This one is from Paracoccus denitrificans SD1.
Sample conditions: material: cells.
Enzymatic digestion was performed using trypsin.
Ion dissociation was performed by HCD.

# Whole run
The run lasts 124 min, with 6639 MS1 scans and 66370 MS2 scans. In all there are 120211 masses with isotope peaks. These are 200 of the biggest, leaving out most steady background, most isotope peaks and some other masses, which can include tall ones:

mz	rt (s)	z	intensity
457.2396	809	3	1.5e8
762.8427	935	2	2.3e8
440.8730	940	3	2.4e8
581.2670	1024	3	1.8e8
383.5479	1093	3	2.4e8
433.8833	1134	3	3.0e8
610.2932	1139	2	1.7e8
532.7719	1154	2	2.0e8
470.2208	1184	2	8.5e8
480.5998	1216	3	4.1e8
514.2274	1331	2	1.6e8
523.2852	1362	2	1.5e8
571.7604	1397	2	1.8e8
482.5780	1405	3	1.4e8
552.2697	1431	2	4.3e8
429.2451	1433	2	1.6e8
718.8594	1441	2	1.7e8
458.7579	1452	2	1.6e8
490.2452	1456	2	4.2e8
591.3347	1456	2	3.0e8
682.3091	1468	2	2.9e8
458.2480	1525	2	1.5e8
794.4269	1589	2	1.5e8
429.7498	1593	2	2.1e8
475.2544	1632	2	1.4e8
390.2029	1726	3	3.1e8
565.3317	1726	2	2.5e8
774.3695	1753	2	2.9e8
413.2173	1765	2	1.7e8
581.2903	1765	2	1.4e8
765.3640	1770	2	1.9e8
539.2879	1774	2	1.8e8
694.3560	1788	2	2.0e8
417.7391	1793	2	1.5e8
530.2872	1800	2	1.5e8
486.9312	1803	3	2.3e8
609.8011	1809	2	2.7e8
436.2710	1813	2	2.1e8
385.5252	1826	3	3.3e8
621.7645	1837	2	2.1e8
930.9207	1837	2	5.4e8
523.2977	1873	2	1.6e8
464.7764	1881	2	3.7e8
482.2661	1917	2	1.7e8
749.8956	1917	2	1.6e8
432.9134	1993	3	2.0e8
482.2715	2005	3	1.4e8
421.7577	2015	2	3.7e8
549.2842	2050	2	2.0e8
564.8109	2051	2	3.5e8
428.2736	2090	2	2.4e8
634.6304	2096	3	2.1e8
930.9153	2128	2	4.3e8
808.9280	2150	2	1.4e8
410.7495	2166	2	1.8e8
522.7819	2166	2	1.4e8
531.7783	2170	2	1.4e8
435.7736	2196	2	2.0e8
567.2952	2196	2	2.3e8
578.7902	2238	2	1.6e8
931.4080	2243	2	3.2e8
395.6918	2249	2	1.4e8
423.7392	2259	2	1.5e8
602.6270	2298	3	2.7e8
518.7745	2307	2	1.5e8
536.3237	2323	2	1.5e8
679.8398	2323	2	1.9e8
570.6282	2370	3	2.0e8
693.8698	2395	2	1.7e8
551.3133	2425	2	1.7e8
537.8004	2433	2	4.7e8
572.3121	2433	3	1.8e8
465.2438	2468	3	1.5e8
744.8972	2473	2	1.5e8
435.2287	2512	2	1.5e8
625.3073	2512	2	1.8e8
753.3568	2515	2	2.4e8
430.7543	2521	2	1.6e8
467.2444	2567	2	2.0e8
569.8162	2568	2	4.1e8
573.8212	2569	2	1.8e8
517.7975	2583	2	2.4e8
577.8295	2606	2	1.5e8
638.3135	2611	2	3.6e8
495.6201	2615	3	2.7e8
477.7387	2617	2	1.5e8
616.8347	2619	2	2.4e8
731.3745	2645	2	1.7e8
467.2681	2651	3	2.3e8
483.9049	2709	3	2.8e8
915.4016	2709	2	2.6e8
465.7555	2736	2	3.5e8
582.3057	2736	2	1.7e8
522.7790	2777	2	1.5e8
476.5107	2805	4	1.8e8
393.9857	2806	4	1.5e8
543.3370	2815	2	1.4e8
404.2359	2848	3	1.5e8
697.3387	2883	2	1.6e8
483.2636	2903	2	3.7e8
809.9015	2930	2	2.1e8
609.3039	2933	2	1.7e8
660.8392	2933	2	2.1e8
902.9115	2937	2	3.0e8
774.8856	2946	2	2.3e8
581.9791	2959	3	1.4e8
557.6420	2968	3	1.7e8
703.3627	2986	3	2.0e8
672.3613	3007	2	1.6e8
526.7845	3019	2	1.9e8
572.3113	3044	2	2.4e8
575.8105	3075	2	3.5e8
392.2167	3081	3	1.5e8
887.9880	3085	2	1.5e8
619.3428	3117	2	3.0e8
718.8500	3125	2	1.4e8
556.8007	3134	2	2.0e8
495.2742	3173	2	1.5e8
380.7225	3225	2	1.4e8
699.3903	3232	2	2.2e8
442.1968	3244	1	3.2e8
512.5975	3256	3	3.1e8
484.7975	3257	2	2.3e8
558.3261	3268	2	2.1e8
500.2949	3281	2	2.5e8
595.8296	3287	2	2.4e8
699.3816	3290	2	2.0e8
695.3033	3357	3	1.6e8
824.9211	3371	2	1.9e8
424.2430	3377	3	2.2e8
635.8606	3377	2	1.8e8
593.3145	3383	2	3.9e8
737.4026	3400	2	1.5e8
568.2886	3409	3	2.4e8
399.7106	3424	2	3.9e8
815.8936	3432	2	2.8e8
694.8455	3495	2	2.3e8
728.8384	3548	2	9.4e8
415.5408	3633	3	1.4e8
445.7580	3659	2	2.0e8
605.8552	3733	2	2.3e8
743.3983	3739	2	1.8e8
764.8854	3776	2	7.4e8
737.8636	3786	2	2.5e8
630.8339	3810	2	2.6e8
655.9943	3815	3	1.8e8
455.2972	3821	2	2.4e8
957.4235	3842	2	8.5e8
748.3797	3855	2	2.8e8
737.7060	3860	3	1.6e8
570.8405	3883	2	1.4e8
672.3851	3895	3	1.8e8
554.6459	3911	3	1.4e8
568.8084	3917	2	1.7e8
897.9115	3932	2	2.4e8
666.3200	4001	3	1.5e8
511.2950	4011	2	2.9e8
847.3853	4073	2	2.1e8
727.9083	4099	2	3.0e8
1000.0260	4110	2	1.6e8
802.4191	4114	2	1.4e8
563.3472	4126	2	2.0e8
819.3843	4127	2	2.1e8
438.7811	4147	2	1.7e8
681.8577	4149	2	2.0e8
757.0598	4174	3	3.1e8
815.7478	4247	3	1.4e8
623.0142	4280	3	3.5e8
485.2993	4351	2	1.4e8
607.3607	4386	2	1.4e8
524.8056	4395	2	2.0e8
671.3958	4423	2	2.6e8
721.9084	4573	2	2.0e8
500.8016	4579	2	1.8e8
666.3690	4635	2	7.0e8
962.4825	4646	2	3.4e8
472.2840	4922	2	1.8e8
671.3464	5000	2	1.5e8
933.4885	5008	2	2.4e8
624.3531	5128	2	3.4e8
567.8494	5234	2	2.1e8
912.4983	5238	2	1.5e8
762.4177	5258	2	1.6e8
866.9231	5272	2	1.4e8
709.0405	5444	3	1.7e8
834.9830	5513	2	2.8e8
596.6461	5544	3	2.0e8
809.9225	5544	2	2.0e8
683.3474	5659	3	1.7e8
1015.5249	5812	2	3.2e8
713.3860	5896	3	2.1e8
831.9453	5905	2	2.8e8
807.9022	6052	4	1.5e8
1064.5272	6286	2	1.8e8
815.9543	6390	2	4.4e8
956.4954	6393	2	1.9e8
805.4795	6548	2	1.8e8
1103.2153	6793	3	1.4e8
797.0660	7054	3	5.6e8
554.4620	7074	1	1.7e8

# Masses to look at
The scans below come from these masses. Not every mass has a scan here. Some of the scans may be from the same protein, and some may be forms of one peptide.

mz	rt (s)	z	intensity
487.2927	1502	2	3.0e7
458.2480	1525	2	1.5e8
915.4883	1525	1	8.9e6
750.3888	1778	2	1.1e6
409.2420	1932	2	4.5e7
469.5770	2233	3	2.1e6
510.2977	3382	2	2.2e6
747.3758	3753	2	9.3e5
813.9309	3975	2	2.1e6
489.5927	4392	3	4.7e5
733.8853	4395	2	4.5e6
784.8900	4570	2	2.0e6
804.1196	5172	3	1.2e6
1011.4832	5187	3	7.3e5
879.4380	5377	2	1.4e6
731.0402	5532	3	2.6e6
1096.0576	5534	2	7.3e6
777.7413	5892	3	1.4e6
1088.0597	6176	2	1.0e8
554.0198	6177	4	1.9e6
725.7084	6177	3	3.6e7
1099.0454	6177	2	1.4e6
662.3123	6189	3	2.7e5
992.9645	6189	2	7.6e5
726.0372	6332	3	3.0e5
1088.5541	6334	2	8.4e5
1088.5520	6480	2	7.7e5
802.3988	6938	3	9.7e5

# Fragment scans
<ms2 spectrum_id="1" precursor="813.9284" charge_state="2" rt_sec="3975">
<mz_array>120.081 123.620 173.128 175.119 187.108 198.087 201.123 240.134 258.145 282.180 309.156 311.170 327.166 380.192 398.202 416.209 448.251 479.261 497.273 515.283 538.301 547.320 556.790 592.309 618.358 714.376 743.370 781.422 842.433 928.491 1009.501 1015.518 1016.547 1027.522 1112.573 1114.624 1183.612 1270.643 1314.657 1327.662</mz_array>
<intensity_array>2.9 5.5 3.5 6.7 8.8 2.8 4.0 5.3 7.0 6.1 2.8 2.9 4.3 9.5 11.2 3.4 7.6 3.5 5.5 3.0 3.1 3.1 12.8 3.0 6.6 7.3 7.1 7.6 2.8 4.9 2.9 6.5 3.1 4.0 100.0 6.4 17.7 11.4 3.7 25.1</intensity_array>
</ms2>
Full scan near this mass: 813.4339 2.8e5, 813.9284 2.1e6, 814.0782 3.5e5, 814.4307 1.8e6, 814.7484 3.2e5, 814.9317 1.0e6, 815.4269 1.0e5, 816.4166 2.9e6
Fragment annotation: 175.119 is y1+ +R, 448.251 is y4+ +ATT, 547.320 is y5+ +V, 618.358 is y6+ +A, 781.422 is y7+ +Y, 928.491 is y8+ +F, 1015.518 is y9+ +S, 1112.573 is y10+ +P, 556.790 is y10++, 1183.612 is y11+ +A, 592.309 is y11++, 1270.643 is y12+ +S, 1327.662 is y13+ +G, 187.108 is b2+ +VS, 515.283 is b6+, 1009.501 is b10+, 282.180 is b3-H2O+, 497.273 is b6-H2O+, 173.128 is internal SI-CO, 201.123 is internal SI, 240.134 is internal SIG-H2O, 258.145 is internal SIG, 120.081 is immonium F
Ranked matches:
1. VSIGSAPSFYAVATTR	high
Source protein: Transmembrane protein (Pden_2733, A1B5M3)

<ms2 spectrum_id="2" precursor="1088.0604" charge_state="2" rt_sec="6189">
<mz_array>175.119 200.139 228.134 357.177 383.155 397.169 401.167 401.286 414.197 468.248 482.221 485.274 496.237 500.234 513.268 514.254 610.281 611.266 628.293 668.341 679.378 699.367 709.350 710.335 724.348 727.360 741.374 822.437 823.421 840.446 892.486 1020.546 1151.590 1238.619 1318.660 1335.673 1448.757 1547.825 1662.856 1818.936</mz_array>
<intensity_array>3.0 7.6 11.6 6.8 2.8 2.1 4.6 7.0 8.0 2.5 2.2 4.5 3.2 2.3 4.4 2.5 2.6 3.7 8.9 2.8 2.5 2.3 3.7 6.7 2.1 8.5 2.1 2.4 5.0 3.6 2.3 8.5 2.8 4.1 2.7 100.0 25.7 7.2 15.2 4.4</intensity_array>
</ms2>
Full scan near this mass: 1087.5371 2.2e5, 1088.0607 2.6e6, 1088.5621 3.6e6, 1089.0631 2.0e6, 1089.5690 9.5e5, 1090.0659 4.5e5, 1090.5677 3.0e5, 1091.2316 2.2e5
Fragment annotation: 175.119 is y1+ +R, 401.286 is y3+ +IL, 679.378 is y5+ +YD, 892.486 is y7+ +NV, 1020.546 is y9+ +GA, 1151.590 is y10+ +M, 1238.619 is y11+ +S, 1335.673 is y12+ +P, 668.341 is y12++, 1448.757 is y13+ +L, 1547.825 is y14+ +V, 1662.856 is y15+ +D, 1818.936 is y17+ +GV, 228.134 is b2+ +NL, 357.177 is b3+ +E, 414.197 is b4+ +G, 513.268 is b5+ +V, 628.293 is b6+ +D, 727.360 is b7+ +V, 840.446 is b8+ +L, 397.169 is b4-NH3+, 496.237 is b5-NH3+, 610.281 is b6-H2O+, 611.266 is b6-NH3+, 709.350 is b7-H2O+, 710.335 is b7-NH3+, 822.437 is b8-H2O+, 823.421 is b8-NH3+, 200.139 is a2+, 485.274 is a5+, 699.367 is a7+, 401.167 is internal EGVD
Ranked matches:
1. NLEGVDVLPSMGANVYDILR	high
Source protein: Large ribosomal subunit protein uL4 (rplD, A1B028)

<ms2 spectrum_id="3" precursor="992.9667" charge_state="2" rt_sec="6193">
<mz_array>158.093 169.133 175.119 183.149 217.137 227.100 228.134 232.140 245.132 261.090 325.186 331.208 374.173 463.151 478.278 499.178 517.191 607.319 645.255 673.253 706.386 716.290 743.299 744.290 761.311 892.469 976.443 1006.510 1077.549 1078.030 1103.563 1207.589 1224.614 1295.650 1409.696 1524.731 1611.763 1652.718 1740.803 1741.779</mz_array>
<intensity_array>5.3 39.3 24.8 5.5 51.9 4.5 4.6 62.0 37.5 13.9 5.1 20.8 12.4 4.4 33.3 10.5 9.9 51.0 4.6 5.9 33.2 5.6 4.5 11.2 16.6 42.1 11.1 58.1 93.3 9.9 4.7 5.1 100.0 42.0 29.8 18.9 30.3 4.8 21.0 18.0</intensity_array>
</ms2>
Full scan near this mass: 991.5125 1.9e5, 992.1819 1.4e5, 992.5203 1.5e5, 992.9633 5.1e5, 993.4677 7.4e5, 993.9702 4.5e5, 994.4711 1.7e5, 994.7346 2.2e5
Fragment annotation: 175.119 is y1+ +R, 232.140 is y2+ +G, 331.208 is y3+ +V, 478.278 is y4+ +F, 607.319 is y5+ +E, 706.386 is y6+ +V, 892.469 is y7+ +W, 1006.510 is y8+ +N, 1077.549 is y9+ +A, 1224.614 is y10+ +F, 1295.650 is y11+ +A, 1409.696 is y12+ +N, 1524.731 is y13+ +D, 1611.763 is y14+ +S, 1740.803 is y15+ +E, 245.132 is b2+ +LM, 374.173 is b3+ +E, 761.311 is b7+, 158.093 is y1-NH3+, 1207.589 is y10-NH3+, 673.253 is b6-NH3+, 743.299 is b7-H2O+, 744.290 is b7-NH3+, 217.137 is a2+, 261.090 is internal ME, 463.151 is internal MESD
Ranked matches:
1. LMESDNAFANWVEFVGR	high
Source protein: Uncharacterized protein (Pden_0444, A1AZ64)

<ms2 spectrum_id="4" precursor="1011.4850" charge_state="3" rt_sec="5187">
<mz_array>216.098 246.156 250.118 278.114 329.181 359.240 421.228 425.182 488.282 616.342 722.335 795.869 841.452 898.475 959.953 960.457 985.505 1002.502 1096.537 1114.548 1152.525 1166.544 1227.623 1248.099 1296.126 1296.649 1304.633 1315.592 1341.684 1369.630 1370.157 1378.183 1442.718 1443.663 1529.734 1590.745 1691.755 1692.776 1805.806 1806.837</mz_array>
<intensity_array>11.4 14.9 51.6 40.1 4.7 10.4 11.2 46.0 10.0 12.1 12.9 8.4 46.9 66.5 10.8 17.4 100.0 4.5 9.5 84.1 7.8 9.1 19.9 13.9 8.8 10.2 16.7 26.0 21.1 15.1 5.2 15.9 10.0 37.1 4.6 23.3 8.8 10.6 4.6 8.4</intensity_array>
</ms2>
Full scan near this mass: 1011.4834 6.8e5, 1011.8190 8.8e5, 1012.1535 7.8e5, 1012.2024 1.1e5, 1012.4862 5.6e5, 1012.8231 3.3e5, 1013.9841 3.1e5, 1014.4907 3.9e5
Fragment annotation: 246.156 is y2+ +AR, 359.240 is y3+ +L, 488.282 is y4+ +E, 616.342 is y5+ +Q, 841.452 is y7+ +PQ, 421.228 is y7++, 898.475 is y8+ +G, 985.505 is y9+ +S, 1114.548 is y10+ +E, 1227.623 is y11+ +L, 1341.684 is y12+ +N, 1442.718 is y13+ +T, 1248.099 is y21++, 1304.633 is y22++ +L, 1378.183 is y23++ +F, 278.114 is b2+ +NY, 425.182 is b3+ +F, 1152.525 is b9+, 1315.592 is b10+ +Y, 1443.663 is b11+ +Q, 722.335 is b11++, 1590.745 is b12+ +F, 795.869 is b12++, 1691.755 is b13+ +T, 1805.806 is b14+ +N, 959.953 is b15++ +L, 1096.537 is y10-H2O+, 1296.126 is y22-NH3++, 250.118 is a2+, 216.098 is internal TN, 329.181 is internal TNL, 960.457 is b15++ isotope
Ranked matches:
1. NYFLDIDRDYQFTNLESGPQQELAR	high
Source protein: Uncharacterized protein (Pden_0444, A1AZ64)

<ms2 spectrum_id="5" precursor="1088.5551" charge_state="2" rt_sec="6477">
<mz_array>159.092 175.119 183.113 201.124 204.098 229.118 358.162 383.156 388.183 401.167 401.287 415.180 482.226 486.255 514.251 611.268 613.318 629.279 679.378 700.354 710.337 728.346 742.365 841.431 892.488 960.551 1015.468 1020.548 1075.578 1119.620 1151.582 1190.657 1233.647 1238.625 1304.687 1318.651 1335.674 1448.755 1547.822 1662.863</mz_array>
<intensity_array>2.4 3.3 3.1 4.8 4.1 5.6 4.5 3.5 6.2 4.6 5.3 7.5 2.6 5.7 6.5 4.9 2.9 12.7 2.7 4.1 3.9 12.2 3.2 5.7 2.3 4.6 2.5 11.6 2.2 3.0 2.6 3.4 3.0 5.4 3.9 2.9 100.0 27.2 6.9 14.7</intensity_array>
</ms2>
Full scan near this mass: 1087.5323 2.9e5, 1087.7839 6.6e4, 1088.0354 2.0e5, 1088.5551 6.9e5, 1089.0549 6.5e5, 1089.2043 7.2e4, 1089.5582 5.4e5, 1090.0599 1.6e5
Relative to scan 2, this peptide measures about 0.99 Da heavier. Recurring here: scan 2's y7+, y9+, y10+, y11+, y12+, y13+, y14+ and y15+. Moved by the same mass: that scan's b2+ to 229.118, b3+ to 358.162, b4+ to 415.180, b5+ to 514.251, b6+ to 629.279.
Fragment annotation: 175.119 is y1+ +R, 401.287 is y3+ +IL, 679.378 is y5+ +YD, 892.488 is y7+ +NV, 1020.548 is y9+ +GA, 1151.582 is y10+ +M, 1238.625 is y11+ +S, 1335.674 is y12+ +P, 1448.755 is y13+ +L, 1547.822 is y14+ +V, 1662.863 is y15+ +D, 229.118 is b2+ +N(+0.98)L, 358.162 is b3+ +E, 415.180 is b4+ +G, 514.251 is b5+ +V, 629.279 is b6+ +D, 728.346 is b7+ +V, 841.431 is b8+ +L, 1318.651 is y12-NH3+, 611.268 is b6-H2O+, 710.337 is b7-H2O+, 201.124 is a2+, 486.255 is a5+, 700.354 is a7+, 401.167 is internal EGVD
Ranked matches:
1. N(+0.98)LEGVDVLPSMGANVYDILR	high
Source protein: Large ribosomal subunit protein uL4 (rplD, A1B028)

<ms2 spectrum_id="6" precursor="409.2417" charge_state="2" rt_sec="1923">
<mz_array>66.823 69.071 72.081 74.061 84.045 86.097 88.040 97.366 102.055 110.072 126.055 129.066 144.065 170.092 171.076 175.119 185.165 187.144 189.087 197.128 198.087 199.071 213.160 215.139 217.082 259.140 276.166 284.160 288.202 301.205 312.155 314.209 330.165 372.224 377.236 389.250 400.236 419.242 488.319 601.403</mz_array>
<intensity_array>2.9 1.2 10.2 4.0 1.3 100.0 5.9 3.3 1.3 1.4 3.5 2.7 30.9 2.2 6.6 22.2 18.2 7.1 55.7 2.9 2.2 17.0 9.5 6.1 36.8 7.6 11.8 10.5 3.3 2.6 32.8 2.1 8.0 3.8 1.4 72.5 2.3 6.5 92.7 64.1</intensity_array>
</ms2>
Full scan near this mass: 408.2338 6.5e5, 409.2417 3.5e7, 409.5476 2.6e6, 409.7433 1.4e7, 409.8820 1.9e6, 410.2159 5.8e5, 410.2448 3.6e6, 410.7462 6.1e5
Fragment annotation: 175.119 is y1+ +R, 276.166 is y2+ +T, 389.250 is y3+ +L, 488.319 is y4+ +V, 601.403 is y5+ +L, 301.205 is y5++, 217.082 is b2+ +DT, 330.165 is b3+ +L, 259.140 is y2-NH3+, 372.224 is y3-NH3+, 199.071 is b2-H2O+, 312.155 is b3-H2O+, 88.040 is a1+, 189.087 is a2+, 400.236 is p-H2O++, 185.165 is internal LV-CO, 187.144 is internal TL-CO, 197.128 is internal TL-H2O, 213.160 is internal LV, 215.139 is internal TL, 314.209 is internal TLV, 72.081 is immonium V, 74.061 is immonium T, 86.097 is immonium L/I
Ranked matches:
1. DTLVLTR	medium
2. DTLVITR	very low
Source protein: Large ribosomal subunit protein uL4 (rplD, A1B028)

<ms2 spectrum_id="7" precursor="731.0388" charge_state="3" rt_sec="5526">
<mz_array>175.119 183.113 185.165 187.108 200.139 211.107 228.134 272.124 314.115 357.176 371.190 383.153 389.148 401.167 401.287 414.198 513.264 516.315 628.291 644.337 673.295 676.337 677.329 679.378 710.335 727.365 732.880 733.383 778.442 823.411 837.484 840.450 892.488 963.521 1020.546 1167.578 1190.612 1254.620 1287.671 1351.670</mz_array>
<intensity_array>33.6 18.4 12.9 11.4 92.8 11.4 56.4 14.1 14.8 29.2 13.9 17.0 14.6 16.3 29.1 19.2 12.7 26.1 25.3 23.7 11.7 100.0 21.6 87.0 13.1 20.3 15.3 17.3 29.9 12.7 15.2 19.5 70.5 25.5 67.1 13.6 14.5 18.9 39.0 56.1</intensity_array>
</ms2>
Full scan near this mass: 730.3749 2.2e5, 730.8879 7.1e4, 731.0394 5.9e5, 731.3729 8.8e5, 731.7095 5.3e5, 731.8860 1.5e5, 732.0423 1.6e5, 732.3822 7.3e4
Against scan 2, the neutral mass is about 15.99 Da heavier. The peaks in common include that scan's b6+, b7+, b8+, y1+, y3+, y5+, y7+ and y9+. Moved by the same mass, divided by the ion's charge: scan 2's y10+ to 1167.578, y11+ to 1254.620, y12+ to 1351.670, y12++ to 676.337.
Fragment annotation: 175.119 is y1+ +R, 401.287 is y3+ +IL, 516.315 is y4+ +D, 679.378 is y5+ +Y, 778.442 is y6+ +V, 892.488 is y7+ +N, 963.521 is y8+ +A, 1020.546 is y9+ +G, 1167.578 is y10+ +M(+15.99), 1254.620 is y11+ +S, 1351.670 is y12+ +P, 676.337 is y12++, 732.880 is y13++ +L, 228.134 is b2+ +NL, 357.176 is b3+ +E, 414.198 is b4+ +G, 513.264 is b5+ +V, 628.291 is b6+ +D, 727.365 is b7+ +V, 840.450 is b8+ +L, 1190.612 is y11-CH4SO+, 1287.671 is y12-CH4SO+, 644.337 is y12-CH4SO++, 211.107 is b2-NH3+, 710.335 is b7-NH3+, 823.411 is b8-NH3+, 200.139 is a2+, 272.124 is internal GVD, 371.190 is internal GVDV, 389.148 is internal PSM(+15.99)G, 401.167 is internal EGVD, 733.383 is y13++ isotope
Ranked matches:
1. NLEGVDVLPSM(+15.99)GANVYDILR	high
Source protein: Large ribosomal subunit protein uL4 (rplD, A1B028)

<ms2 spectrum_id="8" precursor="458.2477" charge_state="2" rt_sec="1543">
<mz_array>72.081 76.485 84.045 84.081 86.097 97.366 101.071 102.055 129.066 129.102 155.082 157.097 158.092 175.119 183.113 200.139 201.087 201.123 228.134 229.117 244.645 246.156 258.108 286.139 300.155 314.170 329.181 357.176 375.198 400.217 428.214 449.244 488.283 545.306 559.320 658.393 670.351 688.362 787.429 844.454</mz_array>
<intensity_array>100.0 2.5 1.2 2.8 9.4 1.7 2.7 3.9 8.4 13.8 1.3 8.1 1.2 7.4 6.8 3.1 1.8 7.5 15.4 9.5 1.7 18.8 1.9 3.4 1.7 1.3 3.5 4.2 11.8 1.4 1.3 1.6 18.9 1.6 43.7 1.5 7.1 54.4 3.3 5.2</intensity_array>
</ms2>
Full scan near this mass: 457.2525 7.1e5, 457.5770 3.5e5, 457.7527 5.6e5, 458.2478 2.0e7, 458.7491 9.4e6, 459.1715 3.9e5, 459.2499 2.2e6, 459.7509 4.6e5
Fragment annotation: 175.119 is y1+ +R, 246.156 is y2+ +A, 375.198 is y3+ +E, 488.283 is y4+ +L, 244.645 is y4++, 559.320 is y5+ +A, 688.362 is y6+ +E, 787.429 is y7+ +V, 844.454 is y8+ +G, 129.066 is b2+ +AG, 228.134 is b3+ +V, 357.176 is b4+ +E, 428.214 is b5+ +A, 158.092 is y1-NH3+, 101.071 is a2+, 200.139 is a3+, 329.181 is a4+, 400.217 is a5+, 449.244 is p-H2O++, 129.102 is internal GV-CO, 157.097 is internal GV, 201.087 is internal EA, 201.123 is internal VE-CO, 229.117 is internal VE, 286.139 is internal GVE, 300.155 is internal VEA, 314.170 is internal EAL, 72.081 is immonium V, 84.045 is immonium E-H2O, 86.097 is immonium L/I, 102.055 is immonium E
Ranked matches:
1. AGVEALEAR	high
Source protein: Large ribosomal subunit protein uL4 (rplD, A1B028)

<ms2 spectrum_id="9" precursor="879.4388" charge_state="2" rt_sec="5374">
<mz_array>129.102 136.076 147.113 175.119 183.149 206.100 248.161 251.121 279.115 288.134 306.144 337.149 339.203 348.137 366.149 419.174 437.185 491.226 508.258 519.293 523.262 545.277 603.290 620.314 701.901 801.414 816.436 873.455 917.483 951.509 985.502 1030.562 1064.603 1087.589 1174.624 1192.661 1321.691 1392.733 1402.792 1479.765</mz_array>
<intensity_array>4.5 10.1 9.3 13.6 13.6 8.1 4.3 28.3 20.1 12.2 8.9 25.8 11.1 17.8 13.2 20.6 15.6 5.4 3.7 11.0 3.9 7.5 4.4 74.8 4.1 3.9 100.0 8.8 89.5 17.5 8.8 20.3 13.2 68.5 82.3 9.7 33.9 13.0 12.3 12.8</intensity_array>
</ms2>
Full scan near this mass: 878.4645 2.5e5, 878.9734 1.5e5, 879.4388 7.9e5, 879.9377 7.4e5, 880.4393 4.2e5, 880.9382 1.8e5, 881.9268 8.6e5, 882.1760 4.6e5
Fragment annotation: 175.119 is y1+ +R, 523.262 is y4+ +FSN, 620.314 is y5+ +P, 816.436 is y7+ +PV, 917.483 is y8+ +T, 1030.562 is y9+ +I, 1087.589 is y10+ +G, 1174.624 is y11+ +S, 1321.691 is y12+ +F, 1392.733 is y13+ +A, 1479.765 is y14+ +S, 279.115 is b2+ +MF, 366.149 is b3+ +S, 437.185 is b4+ +A, 603.290 is y5-NH3+, 348.137 is b3-H2O+, 419.174 is b4-H2O+, 251.121 is a2+, 288.134 is internal FSA-H2O, 306.144 is internal FSA
Ranked matches:
1. MFSAFSGITPVPFSNR	high
Source protein: Uncharacterized protein (Pden_0444, A1AZ64)
Further peaks fit a co-eluting peptide: EPQPIQIEFNSLLTK (2+, m/z 878.98): 147.113 is y1+, 248.161 is y2+, 951.509 is y8+, 1064.603 is y9+, 1192.661 is y10+, 1402.792 is y12+

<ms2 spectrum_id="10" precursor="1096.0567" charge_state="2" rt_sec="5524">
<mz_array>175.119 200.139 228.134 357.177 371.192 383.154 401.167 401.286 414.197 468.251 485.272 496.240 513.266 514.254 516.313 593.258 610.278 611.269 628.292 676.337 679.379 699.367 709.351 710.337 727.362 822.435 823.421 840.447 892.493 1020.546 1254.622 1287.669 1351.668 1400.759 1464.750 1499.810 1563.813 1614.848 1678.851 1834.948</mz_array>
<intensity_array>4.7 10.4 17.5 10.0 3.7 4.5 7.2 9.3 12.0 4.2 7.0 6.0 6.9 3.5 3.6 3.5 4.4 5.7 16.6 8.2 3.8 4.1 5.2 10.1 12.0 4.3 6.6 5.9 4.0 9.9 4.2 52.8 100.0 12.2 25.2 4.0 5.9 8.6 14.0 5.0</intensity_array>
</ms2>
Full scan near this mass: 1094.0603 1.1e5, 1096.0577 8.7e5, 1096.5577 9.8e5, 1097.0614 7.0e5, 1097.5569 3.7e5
Same neutral mass as scan 7, in a different charge state and at about the same time. Recurring here: that scan's y3+, y4+, y5+, y7+, y9+, y11+, y12+ and y12++.
Fragment annotation: 175.119 is y1+ +R, 401.286 is y3+ +IL, 516.313 is y4+ +D, 679.379 is y5+ +Y, 892.493 is y7+ +NV, 1020.546 is y9+ +GA, 1254.622 is y11+ +SM(+15.99), 1351.668 is y12+ +P, 676.337 is y12++, 1464.750 is y13+ +L, 1563.813 is y14+ +V, 1678.851 is y15+ +D, 1834.948 is y17+ +GV, 228.134 is b2+ +NL, 357.177 is b3+ +E, 414.197 is b4+ +G, 513.266 is b5+ +V, 628.292 is b6+ +D, 727.362 is b7+ +V, 840.447 is b8+ +L, 1287.669 is y12-CH4SO+, 1400.759 is y13-CH4SO+, 1614.848 is y15-CH4SO+, 496.240 is b5-NH3+, 610.278 is b6-H2O+, 611.269 is b6-NH3+, 709.351 is b7-H2O+, 710.337 is b7-NH3+, 822.435 is b8-H2O+, 823.421 is b8-NH3+, 200.139 is a2+, 485.272 is a5+, 699.367 is a7+, 371.192 is internal GVDV, 401.167 is internal EGVD
Ranked matches:
1. NLEGVDVLPSM(+15.99)GANVYDILR	high
Source protein: Large ribosomal subunit protein uL4 (rplD, A1B028)

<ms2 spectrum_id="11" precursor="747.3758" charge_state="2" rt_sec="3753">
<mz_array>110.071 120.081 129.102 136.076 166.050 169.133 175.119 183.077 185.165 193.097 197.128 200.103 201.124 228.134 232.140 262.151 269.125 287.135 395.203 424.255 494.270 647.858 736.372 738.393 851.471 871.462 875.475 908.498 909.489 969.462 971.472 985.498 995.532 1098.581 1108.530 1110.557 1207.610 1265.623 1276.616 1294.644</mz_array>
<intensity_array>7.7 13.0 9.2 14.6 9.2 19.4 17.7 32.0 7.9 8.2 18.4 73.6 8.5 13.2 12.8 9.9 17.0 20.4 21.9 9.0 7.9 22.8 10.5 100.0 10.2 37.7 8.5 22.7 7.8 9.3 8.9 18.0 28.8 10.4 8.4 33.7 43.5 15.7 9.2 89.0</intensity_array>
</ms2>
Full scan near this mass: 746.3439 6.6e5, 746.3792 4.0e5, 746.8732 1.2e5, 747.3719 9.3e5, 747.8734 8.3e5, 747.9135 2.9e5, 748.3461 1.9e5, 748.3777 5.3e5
Fragment annotation: no assignments
Ranked matches: no confident match

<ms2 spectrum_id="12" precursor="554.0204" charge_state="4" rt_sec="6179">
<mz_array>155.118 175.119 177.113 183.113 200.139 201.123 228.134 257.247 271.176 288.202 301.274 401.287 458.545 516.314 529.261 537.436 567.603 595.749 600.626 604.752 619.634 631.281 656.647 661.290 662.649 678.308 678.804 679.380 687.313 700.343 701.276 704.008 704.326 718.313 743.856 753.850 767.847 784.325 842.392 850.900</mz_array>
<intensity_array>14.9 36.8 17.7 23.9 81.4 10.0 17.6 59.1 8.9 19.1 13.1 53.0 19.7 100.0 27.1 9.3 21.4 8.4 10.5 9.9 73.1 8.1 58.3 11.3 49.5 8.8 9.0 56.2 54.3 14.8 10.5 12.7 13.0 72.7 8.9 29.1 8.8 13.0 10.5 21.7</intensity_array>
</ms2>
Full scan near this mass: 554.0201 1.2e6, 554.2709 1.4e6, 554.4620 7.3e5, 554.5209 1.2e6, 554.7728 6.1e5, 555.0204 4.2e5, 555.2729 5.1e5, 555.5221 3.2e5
Fragment annotation: no assignments
Ranked matches: no peptide assigned

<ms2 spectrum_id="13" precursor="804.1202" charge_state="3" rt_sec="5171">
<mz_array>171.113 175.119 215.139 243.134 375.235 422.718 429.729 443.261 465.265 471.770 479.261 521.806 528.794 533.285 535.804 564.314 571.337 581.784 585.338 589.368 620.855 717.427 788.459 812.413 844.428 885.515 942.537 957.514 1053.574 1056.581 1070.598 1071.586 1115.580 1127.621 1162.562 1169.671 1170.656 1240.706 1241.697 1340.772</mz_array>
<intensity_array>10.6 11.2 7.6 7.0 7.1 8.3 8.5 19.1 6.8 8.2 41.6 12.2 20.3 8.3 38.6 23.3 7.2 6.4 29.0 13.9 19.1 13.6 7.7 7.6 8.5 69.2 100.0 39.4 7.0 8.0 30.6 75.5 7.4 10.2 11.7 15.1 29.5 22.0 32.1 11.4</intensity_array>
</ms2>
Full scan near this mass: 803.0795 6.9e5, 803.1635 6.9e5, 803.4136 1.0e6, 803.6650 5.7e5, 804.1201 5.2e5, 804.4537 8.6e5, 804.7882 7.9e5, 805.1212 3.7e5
Fragment annotation: 175.119 is y1+ +R, 375.235 is y3+ +TV, 589.368 is y5+ +TL, 717.427 is y6+ +Q, 788.459 is y7+ +A, 885.515 is y8+ +P, 443.261 is y8++, 942.537 is y9+ +G, 471.770 is y9++, 1071.586 is y10+ +E, 1170.656 is y11+ +V, 1241.697 is y12+ +A, 533.285 is b5+, 429.729 is b8++ +PLD, 957.514 is b9+ +V, 479.261 is b9++, 1070.598 is b10+ +I, 535.804 is b10++, 1169.671 is b11+ +V, 585.338 is b11++, 1240.706 is b12+ +A, 620.855 is b12++, 1053.574 is b10-NH3+, 171.113 is internal VA, 215.139 is internal TL
Ranked matches:
1. IPQGHPLDVIVAVEGPAQTLTVR	high
Source protein: Transmembrane protein (Pden_2733, A1B5M3)

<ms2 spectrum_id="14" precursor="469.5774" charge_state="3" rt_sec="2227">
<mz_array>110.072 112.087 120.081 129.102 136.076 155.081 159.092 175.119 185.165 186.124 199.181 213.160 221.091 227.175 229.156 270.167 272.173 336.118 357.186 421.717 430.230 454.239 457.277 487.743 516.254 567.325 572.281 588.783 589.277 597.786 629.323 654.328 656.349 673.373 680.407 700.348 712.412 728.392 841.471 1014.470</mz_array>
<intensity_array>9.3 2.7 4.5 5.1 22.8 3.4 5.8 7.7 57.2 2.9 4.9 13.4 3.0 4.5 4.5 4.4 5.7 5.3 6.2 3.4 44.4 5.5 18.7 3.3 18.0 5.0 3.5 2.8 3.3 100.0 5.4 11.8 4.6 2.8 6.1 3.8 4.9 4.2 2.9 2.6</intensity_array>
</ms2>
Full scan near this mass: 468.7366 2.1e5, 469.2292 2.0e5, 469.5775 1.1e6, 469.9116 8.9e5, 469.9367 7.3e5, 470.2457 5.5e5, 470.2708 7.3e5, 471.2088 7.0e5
Fragment annotation: 175.119 is y1+ +R, 272.173 is y2+ +P, 673.373 is y6+, 430.230 is y7++ +W, 487.743 is y8++ +D, 516.254 is y9++ +G, 597.786 is y10++ +Y, 654.328 is y11++ +I, 213.160 is b2+ +VI, 656.349 is y6-NH3+, 421.717 is y7-NH3++, 1014.470 is y9-NH3+, 588.783 is y10-H2O++, 589.277 is y10-NH3++, 185.165 is a2+, 221.091 is internal YG, 336.118 is internal YGD, 112.087 is immonium R-NH3, 136.076 is immonium Y, 159.092 is immonium W
Ranked matches:
1. VIYGDWGSTRPR	high
Source protein: Uncharacterized protein (Pden_0444, A1AZ64)

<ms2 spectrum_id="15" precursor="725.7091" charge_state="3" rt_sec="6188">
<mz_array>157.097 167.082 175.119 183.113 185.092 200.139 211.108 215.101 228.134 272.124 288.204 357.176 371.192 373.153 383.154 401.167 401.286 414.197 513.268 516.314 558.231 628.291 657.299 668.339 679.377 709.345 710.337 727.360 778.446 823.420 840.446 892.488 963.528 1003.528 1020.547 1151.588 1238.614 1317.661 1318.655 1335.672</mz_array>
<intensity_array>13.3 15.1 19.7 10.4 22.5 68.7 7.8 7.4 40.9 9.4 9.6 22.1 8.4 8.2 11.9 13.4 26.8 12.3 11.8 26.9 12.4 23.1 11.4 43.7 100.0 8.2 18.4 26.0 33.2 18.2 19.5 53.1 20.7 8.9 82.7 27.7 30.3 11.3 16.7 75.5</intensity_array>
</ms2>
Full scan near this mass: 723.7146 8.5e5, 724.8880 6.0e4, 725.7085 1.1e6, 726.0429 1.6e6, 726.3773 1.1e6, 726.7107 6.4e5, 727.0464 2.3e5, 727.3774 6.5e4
The same neutral mass as scan 2, at another charge and at about the same time. Shared peaks include scan 2's y3+, y5+, y7+, y9+, y10+, y11+, y12+ and y12++.
Fragment annotation: 175.119 is y1+ +R, 288.204 is y2+ +L, 401.286 is y3+ +I, 516.314 is y4+ +D, 679.377 is y5+ +Y, 778.446 is y6+ +V, 892.488 is y7+ +N, 963.528 is y8+ +A, 1020.547 is y9+ +G, 1151.588 is y10+ +M, 1238.614 is y11+ +S, 1335.672 is y12+ +P, 668.339 is y12++, 228.134 is b2+ +NL, 357.176 is b3+ +E, 414.197 is b4+ +G, 513.268 is b5+ +V, 628.291 is b6+ +D, 727.360 is b7+ +V, 840.446 is b8+ +L, 1003.528 is y9-NH3+, 1317.661 is y12-H2O+, 1318.655 is y12-NH3+, 211.108 is b2-NH3+, 709.345 is b7-H2O+, 710.337 is b7-NH3+, 823.420 is b8-NH3+, 200.139 is a2+, 157.097 is internal GV, 167.082 is internal PS-H2O, 185.092 is internal PS, 215.101 is internal VD, 272.124 is internal GVD, 371.192 is internal GVDV, 373.153 is internal PSMG, 401.167 is internal EGVD, 558.231 is internal PSMGAN
Ranked matches:
1. NLEGVDVLPSMGANVYDILR	high
Source protein: Large ribosomal subunit protein uL4 (rplD, A1B028)

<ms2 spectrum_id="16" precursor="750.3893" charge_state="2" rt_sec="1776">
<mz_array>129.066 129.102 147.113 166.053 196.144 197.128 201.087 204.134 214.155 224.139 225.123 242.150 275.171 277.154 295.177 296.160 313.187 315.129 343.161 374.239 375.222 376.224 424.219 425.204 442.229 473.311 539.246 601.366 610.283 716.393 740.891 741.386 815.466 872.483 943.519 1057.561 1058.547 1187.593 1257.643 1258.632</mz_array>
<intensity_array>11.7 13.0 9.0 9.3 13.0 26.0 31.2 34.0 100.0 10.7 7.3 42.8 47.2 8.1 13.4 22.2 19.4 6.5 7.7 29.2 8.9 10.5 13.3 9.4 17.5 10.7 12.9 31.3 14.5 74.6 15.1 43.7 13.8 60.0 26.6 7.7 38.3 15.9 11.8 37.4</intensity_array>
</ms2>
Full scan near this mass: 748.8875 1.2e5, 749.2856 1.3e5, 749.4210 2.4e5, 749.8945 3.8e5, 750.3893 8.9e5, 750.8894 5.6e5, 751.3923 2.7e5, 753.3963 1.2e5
Fragment annotation: 147.113 is y1+ +K, 872.483 is y8+, 943.519 is y9+ +A, 315.129 is b3+ +QAD, 129.102 is y1-H2O+, 539.246 is b5-H2O+, 610.283 is b6-H2O+, 741.386 is p-H2O++
Ranked matches:
1. QADELAALRQAADK	low
Source protein: DNA recombination protein RmuC homolog (rmuC, A0A533I8E8), if the peptide is right
Further peaks fit a co-eluting peptide: QIAENAGVDGAVVAGK (2+, m/z 749.90): 204.134 is y2+, 242.150 is b2+, 275.171 is y3+, 313.187 is b3+, 374.239 is y4+, 442.229 is b4+, 473.311 is y5+, 601.366 is y7+, 716.393 is y8+, 815.466 is y9+, 1057.561 is y12+, 1257.643 is y14+

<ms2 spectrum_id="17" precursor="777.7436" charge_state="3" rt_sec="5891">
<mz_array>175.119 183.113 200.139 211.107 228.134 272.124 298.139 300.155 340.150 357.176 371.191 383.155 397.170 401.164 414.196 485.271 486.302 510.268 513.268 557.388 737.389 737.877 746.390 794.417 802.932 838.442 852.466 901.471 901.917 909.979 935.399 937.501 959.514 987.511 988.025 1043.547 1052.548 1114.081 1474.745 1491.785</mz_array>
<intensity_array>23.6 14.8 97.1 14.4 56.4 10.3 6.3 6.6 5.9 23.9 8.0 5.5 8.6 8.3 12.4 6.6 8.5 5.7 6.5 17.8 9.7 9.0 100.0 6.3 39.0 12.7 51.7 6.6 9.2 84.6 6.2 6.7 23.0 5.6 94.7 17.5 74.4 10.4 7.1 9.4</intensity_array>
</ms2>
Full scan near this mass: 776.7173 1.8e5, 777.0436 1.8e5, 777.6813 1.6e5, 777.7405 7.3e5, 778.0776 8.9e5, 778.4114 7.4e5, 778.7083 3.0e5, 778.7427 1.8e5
Compared with scan 2, the neutral mass is about 156.10 Da heavier. Shared peaks include that scan's b2+, b3+, b4+, b5+ and y1+. Shifted by that mass, divided by the ion's charge: that scan's y3+ to 557.388 (y4+ here), y12+ to 1491.785 (y13+ here), y12++ to 746.390 (y13++ here).
Fragment annotation: 175.119 is y1+ +R, 557.388 is y4+ +ILR, 1491.785 is y13+, 746.390 is y13++, 802.932 is y14++ +L, 852.466 is y15++ +V, 909.979 is y16++ +D, 959.514 is y17++ +V, 988.025 is y18++ +G, 1052.548 is y19++ +E, 228.134 is b2+ +NL, 357.176 is b3+ +E, 414.196 is b4+ +G, 513.268 is b5+ +V, 937.501 is b9+, 1474.745 is y13-NH3+, 737.389 is y13-H2O++, 737.877 is y13-NH3++, 794.417 is y14-NH3++, 901.471 is y16-NH3++, 1043.547 is y19-H2O++, 211.107 is b2-NH3+, 340.150 is b3-NH3+, 397.170 is b4-NH3+, 200.139 is a2+, 485.271 is a5+, 272.124 is internal GVD, 300.155 is internal LEG, 371.191 is internal GVDV, 401.164 is internal EGVD
Ranked matches:
1. NLEGVDVLPSMGANVYDILRR	high
Source protein: Large ribosomal subunit protein uL4 (rplD, A1B028)

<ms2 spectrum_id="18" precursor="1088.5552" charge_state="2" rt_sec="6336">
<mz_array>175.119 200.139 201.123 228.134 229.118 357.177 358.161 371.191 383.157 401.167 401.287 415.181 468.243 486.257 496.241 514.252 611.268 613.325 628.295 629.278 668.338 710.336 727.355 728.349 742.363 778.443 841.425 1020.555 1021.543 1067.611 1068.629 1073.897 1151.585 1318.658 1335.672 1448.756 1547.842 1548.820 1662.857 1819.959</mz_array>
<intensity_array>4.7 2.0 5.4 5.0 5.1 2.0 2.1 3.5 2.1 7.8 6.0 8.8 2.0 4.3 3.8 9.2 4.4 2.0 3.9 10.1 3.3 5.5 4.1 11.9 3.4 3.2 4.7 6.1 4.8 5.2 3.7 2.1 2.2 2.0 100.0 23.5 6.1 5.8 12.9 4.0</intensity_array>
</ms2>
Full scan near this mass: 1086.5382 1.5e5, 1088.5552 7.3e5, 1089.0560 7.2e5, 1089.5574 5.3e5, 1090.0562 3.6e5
The same precursor as scan 5, but 2 min earlier. The peaks in common include that scan's y1+, y3+, y9+, y10+, y12+, y13+, y14+ and y15+.
Fragment annotation: 175.119 is y1+ +R, 401.287 is y3+ +IL, 778.443 is y6+ +VYD, 1020.555 is y9+ +GAN, 1151.585 is y10+ +M, 1335.672 is y12+ +PS, 668.338 is y12++, 1448.756 is y13+ +L, 1547.842 is y14+ +V, 1662.857 is y15+ +D, 229.118 is b2+ +N(+0.98)L, 358.161 is b3+ +E, 415.181 is b4+ +G, 514.252 is b5+ +V, 629.278 is b6+ +D, 728.349 is b7+ +V, 841.425 is b8+ +L, 1318.658 is y12-NH3+, 496.241 is b5-H2O+, 611.268 is b6-H2O+, 710.336 is b7-H2O+, 201.123 is a2+, 486.257 is a5+, 371.191 is internal GVDV, 401.167 is internal EGVD
Ranked matches:
1. N(+0.98)LEGVDVLPSMGANVYDILR	high
Source protein: Large ribosomal subunit protein uL4 (rplD, A1B028)

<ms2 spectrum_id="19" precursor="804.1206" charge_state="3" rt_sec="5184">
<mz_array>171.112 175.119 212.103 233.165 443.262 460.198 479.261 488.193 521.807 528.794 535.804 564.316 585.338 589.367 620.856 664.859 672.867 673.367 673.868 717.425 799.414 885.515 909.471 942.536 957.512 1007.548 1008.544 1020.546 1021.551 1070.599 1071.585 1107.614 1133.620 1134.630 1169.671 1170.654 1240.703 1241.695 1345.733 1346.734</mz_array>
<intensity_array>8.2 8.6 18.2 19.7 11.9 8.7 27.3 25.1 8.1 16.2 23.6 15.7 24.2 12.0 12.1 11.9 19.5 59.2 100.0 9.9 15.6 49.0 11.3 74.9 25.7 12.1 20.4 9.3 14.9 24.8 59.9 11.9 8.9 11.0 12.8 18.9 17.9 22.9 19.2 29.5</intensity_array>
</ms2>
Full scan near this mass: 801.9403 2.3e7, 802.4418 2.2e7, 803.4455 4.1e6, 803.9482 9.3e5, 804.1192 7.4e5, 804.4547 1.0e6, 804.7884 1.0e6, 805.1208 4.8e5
The same precursor as scan 13 and at about the same time. The peaks in common include that scan's y5+, y6+, y8+, y8++, y9+, y10+, y11+ and y12+.
Fragment annotation: 175.119 is y1+ +R, 589.367 is y5+, 717.425 is y6+ +Q, 885.515 is y8+ +PA, 443.262 is y8++, 942.536 is y9+ +G, 1071.585 is y10+ +E, 1170.654 is y11+ +V, 1241.695 is y12+ +A, 957.512 is b9+, 479.261 is b9++, 1070.599 is b10+ +I, 535.804 is b10++, 1169.671 is b11+ +V, 585.338 is b11++, 1240.703 is b12+ +A, 620.856 is b12++, 171.112 is internal VA
Ranked matches:
1. IPQGHPLDVIVAVEGPAQTLTVR	fairly high
Source protein: Transmembrane protein (Pden_2733, A1B5M3)

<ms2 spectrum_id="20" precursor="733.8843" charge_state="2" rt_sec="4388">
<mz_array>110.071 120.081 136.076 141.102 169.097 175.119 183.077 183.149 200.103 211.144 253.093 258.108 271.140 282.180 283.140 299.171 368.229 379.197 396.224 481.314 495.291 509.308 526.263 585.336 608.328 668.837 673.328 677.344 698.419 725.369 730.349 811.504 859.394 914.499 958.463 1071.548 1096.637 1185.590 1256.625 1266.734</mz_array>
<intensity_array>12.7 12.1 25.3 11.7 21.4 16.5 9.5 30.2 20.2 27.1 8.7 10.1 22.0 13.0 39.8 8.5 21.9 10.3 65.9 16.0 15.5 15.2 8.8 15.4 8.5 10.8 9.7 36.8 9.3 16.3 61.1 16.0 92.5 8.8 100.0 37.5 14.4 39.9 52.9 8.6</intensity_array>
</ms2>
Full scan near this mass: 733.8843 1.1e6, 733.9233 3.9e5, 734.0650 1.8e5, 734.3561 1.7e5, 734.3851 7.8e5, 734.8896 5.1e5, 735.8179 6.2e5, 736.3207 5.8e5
Fragment annotation: 175.119 is y1+ +R, 526.263 is y4+ +YST, 673.328 is y5+ +F, 730.349 is y6+ +G, 859.394 is y7+ +E, 958.463 is y8+ +V, 1071.548 is y9+ +L, 1185.590 is y10+ +N, 1256.625 is y11+ +A, 677.344 is y12++ +P, 211.144 is b2+ +LP, 282.180 is b3+ +A, 396.224 is b4+ +N, 509.308 is b5+ +L, 379.197 is b4-NH3+, 183.149 is a2+, 368.229 is a4+, 481.314 is a5+, 725.369 is p-NH3++, 141.102 is internal PA-CO, 169.097 is internal PA, 283.140 is internal PAN, 299.171 is internal ANL, 495.291 is internal PANLV, 120.081 is immonium F, 136.076 is immonium Y
Ranked matches:
1. LPANLVEGFYSTR	high
Source protein: Transmembrane protein (Pden_2733, A1B5M3)
Further peaks fit a co-eluting peptide: AQAVDAVLLGAVGGPK (2+, m/z 733.42): 200.103 is b2+, 271.140 is b3+, 585.336 is y7+, 698.419 is y8+, 811.504 is y9+, 1096.637 is y12+, 1266.734 is y14+

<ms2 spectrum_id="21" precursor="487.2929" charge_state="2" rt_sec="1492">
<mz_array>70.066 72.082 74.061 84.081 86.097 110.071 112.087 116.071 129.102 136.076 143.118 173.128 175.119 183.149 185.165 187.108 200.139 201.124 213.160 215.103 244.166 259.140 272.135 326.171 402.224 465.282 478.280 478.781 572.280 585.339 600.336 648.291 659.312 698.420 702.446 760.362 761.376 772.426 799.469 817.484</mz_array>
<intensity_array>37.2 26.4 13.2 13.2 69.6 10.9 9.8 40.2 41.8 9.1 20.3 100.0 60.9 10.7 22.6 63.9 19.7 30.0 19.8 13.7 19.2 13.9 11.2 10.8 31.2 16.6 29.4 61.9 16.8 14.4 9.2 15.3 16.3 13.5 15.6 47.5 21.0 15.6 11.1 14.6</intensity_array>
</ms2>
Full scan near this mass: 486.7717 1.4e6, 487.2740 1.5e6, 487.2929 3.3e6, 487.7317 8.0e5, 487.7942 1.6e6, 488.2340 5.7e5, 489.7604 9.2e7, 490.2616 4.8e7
Fragment annotation: 175.119 is y1+ +R, 702.446 is y6+, 817.484 is y7+ +D, 272.135 is b2+ +RD, 585.339 is b5+ +TLV, 698.420 is b6+ +L, 799.469 is b7+ +T, 259.140 is y2-NH3+, 478.781 is p-NH3++, 72.082 is immonium V, 74.061 is immonium T, 86.097 is immonium L/I, 112.087 is immonium R-NH3
Ranked matches:
1. RDTLVLTR	medium
2. RDTLVITR	very low
Source protein: Large ribosomal subunit protein uL4 (rplD, A1B028)

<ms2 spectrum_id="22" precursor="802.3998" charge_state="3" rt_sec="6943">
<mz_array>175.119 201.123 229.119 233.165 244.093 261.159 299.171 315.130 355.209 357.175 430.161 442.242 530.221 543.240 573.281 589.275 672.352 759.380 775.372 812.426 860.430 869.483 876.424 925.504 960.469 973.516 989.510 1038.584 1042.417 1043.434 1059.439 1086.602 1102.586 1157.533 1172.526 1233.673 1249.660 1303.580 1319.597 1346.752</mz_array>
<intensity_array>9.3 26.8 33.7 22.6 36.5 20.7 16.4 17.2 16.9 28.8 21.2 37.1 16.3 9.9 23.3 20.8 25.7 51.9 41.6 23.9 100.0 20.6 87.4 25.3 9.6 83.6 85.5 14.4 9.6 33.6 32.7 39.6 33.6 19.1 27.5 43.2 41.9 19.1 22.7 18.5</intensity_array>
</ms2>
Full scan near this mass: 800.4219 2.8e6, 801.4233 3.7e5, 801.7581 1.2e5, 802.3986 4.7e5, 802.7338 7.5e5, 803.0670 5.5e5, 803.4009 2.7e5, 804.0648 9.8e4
Fragment annotation: no assignments
Ranked matches: not identified

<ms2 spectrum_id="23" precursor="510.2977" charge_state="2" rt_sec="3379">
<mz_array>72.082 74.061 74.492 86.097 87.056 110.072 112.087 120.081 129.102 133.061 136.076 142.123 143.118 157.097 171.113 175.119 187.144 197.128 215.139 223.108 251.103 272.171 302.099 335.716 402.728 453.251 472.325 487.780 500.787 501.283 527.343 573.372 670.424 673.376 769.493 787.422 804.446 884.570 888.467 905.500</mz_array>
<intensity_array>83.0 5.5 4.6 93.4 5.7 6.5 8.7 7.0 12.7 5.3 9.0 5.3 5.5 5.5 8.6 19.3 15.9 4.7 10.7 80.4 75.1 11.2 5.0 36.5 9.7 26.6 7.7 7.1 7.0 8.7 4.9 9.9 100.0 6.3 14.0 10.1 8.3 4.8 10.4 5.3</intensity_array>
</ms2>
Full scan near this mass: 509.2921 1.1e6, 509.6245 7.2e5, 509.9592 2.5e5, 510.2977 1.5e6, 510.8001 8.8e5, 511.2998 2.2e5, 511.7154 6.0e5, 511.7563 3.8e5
Fragment annotation: 175.119 is y1+ +R, 472.325 is y4+ +LAI, 573.372 is y5+ +T, 670.424 is y6+ +P, 335.716 is y6++, 769.493 is y7+ +V, 251.103 is b2+ +SY, 223.108 is a2+, 187.144 is internal TL-CO, 197.128 is internal VP, 215.139 is internal TL, 72.082 is immonium V, 74.061 is immonium T, 86.097 is immonium L/I, 112.087 is immonium R-NH3, 136.076 is immonium Y
Ranked matches:
1. SYVPTLAIR	high
Source protein: Uncharacterized protein (Pden_0444, A1AZ64)

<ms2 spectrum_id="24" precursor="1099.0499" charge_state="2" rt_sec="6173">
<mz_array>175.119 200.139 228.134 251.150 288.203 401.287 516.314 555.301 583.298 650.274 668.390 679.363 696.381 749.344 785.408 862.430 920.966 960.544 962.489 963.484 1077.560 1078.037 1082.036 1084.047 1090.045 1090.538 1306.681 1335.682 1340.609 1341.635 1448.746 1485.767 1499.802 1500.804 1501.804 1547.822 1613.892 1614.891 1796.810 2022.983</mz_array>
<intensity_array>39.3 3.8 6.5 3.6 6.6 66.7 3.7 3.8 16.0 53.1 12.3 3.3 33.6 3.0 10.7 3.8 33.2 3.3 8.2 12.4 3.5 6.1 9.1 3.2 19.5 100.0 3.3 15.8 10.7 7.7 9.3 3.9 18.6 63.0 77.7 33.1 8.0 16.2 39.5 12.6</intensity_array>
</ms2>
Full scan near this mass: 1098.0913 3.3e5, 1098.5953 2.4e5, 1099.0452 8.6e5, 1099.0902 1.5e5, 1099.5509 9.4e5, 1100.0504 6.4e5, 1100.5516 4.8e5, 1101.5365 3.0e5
Fragment annotation: 175.119 is y1+ +R, 288.203 is y2+ +L, 401.287 is y3+ +I, 516.314 is y4+ +D, 1335.682 is y12+, 1448.746 is y13+ +L, 1547.822 is y14+ +V, 920.966 is y17++ +GVD(+21.98), 228.134 is b2+ +NL, 650.274 is b6+, 749.344 is b7+ +V, 862.430 is b8+ +L, 1796.810 is b17+, 2022.983 is b19+ +IL, 200.139 is a2+, 1090.045 is p-H2O++, 1090.538 is p-NH3++
Ranked matches:
1. NLEGVDVLPSMGANVYDILR, carrying a sodium ion in place of a proton (+21.982 Da) at an undetermined site	low
Source protein: Large ribosomal subunit protein uL4 (rplD, A1B028), if the peptide is right

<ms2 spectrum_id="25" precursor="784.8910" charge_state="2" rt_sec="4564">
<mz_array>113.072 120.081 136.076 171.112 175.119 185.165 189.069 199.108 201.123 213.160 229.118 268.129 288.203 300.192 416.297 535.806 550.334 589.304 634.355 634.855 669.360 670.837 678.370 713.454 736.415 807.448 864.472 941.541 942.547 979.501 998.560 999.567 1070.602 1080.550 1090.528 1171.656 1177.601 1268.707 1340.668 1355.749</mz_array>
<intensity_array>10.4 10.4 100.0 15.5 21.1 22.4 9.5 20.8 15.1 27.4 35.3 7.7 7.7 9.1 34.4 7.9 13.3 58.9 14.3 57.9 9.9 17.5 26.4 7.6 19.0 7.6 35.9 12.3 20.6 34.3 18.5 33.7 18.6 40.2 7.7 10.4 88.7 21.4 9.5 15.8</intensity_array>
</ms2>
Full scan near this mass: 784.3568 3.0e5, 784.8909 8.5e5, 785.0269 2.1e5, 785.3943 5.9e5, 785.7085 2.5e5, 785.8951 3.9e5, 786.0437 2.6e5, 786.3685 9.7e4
Fragment annotation: 175.119 is y1+ +R, 550.334 is y4+ +YIV, 736.415 is y5+ +W, 807.448 is y6+ +A, 864.472 is y7+ +G, 979.501 is y8+ +D, 1080.550 is y9+ +T, 1177.601 is y10+ +P, 589.304 is y10++, 1340.668 is y11+ +Y, 670.837 is y11++, 229.118 is b2+ +ID, 201.123 is a2+, 171.112 is internal PT-CO, 185.165 is internal IV-CO, 199.108 is internal PT, 213.160 is internal IV, 136.076 is immonium Y
Ranked matches:
1. IDYPTDGAWYIVR	high
Source protein: Uncharacterized protein (Pden_0444, A1AZ64)

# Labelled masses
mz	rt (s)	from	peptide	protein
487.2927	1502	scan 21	RDTLVLTR (I or L uncertain)	rplD
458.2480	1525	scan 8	AGVEALEAR	rplD
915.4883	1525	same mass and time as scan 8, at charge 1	AGVEALEAR	rplD
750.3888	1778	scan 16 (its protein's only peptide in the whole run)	QADELAALRQAADK (uncertain)	rmuC, if the peptide is right (rests on one peptide)
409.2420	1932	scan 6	DTLVLTR (I or L uncertain)	rplD
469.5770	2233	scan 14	VIYGDWGSTRPR	Uncharacterized protein (A1AZ64)
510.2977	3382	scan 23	SYVPTLAIR	Uncharacterized protein (A1AZ64)
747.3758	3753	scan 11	no label	-
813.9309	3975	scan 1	VSIGSAPSFYAVATTR	Transmembrane protein (A1B5M3)
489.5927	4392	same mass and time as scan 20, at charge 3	LPANLVEGFYSTR	Transmembrane protein (A1B5M3)
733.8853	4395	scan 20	LPANLVEGFYSTR	Transmembrane protein (A1B5M3)
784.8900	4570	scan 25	IDYPTDGAWYIVR	Uncharacterized protein (A1AZ64)
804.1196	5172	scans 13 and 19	IPQGHPLDVIVAVEGPAQTLTVR	Transmembrane protein (A1B5M3)
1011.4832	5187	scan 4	NYFLDIDRDYQFTNLESGPQQELAR	Uncharacterized protein (A1AZ64)
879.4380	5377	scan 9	MFSAFSGITPVPFSNR	Uncharacterized protein (A1AZ64)
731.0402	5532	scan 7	NLEGVDVLPSM(+15.99)GANVYDILR	rplD
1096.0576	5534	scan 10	NLEGVDVLPSM(+15.99)GANVYDILR	rplD
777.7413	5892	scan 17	NLEGVDVLPSMGANVYDILRR	rplD
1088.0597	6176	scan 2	NLEGVDVLPSMGANVYDILR	rplD
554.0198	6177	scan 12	no label	-
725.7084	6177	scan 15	NLEGVDVLPSMGANVYDILR	rplD
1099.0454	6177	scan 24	NLEGVDVLPSMGANVYDILR and a sodium ion in place of a proton (+21.982 Da), position not fixed by the fragments (only a guess)	rplD, if the peptide is right
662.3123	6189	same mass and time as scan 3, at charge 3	LMESDNAFANWVEFVGR	Uncharacterized protein (A1AZ64)
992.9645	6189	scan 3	LMESDNAFANWVEFVGR	Uncharacterized protein (A1AZ64)
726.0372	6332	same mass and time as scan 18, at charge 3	N(+0.98)LEGVDVLPSMGANVYDILR	rplD
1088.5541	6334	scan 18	N(+0.98)LEGVDVLPSMGANVYDILR	rplD
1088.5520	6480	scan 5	N(+0.98)LEGVDVLPSMGANVYDILR	rplD
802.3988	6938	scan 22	no label	-

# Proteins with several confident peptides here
- Scans 1, 13, 19 and 20: 3 peptides of Transmembrane protein (Pden_2733, A1B5M3). These scans cover residues 65-87, 102-117 and 189-201 of its 265 residues.
- Scans 2, 5, 6, 7, 8, 10, 15, 17, 18 and 21: 5 peptides of Large ribosomal subunit protein uL4 (rplD, A1B028). These scans cover residues 168-204 of its 206 residues. Scan 24 may belong here too.
- Scans 3, 4, 9, 14, 23 and 25: 6 peptides of Uncharacterized protein (Pden_0444, A1AZ64). These scans cover residues 7-15, 63-104, 210-225, 240-251 and 264-276 of its 358 residues.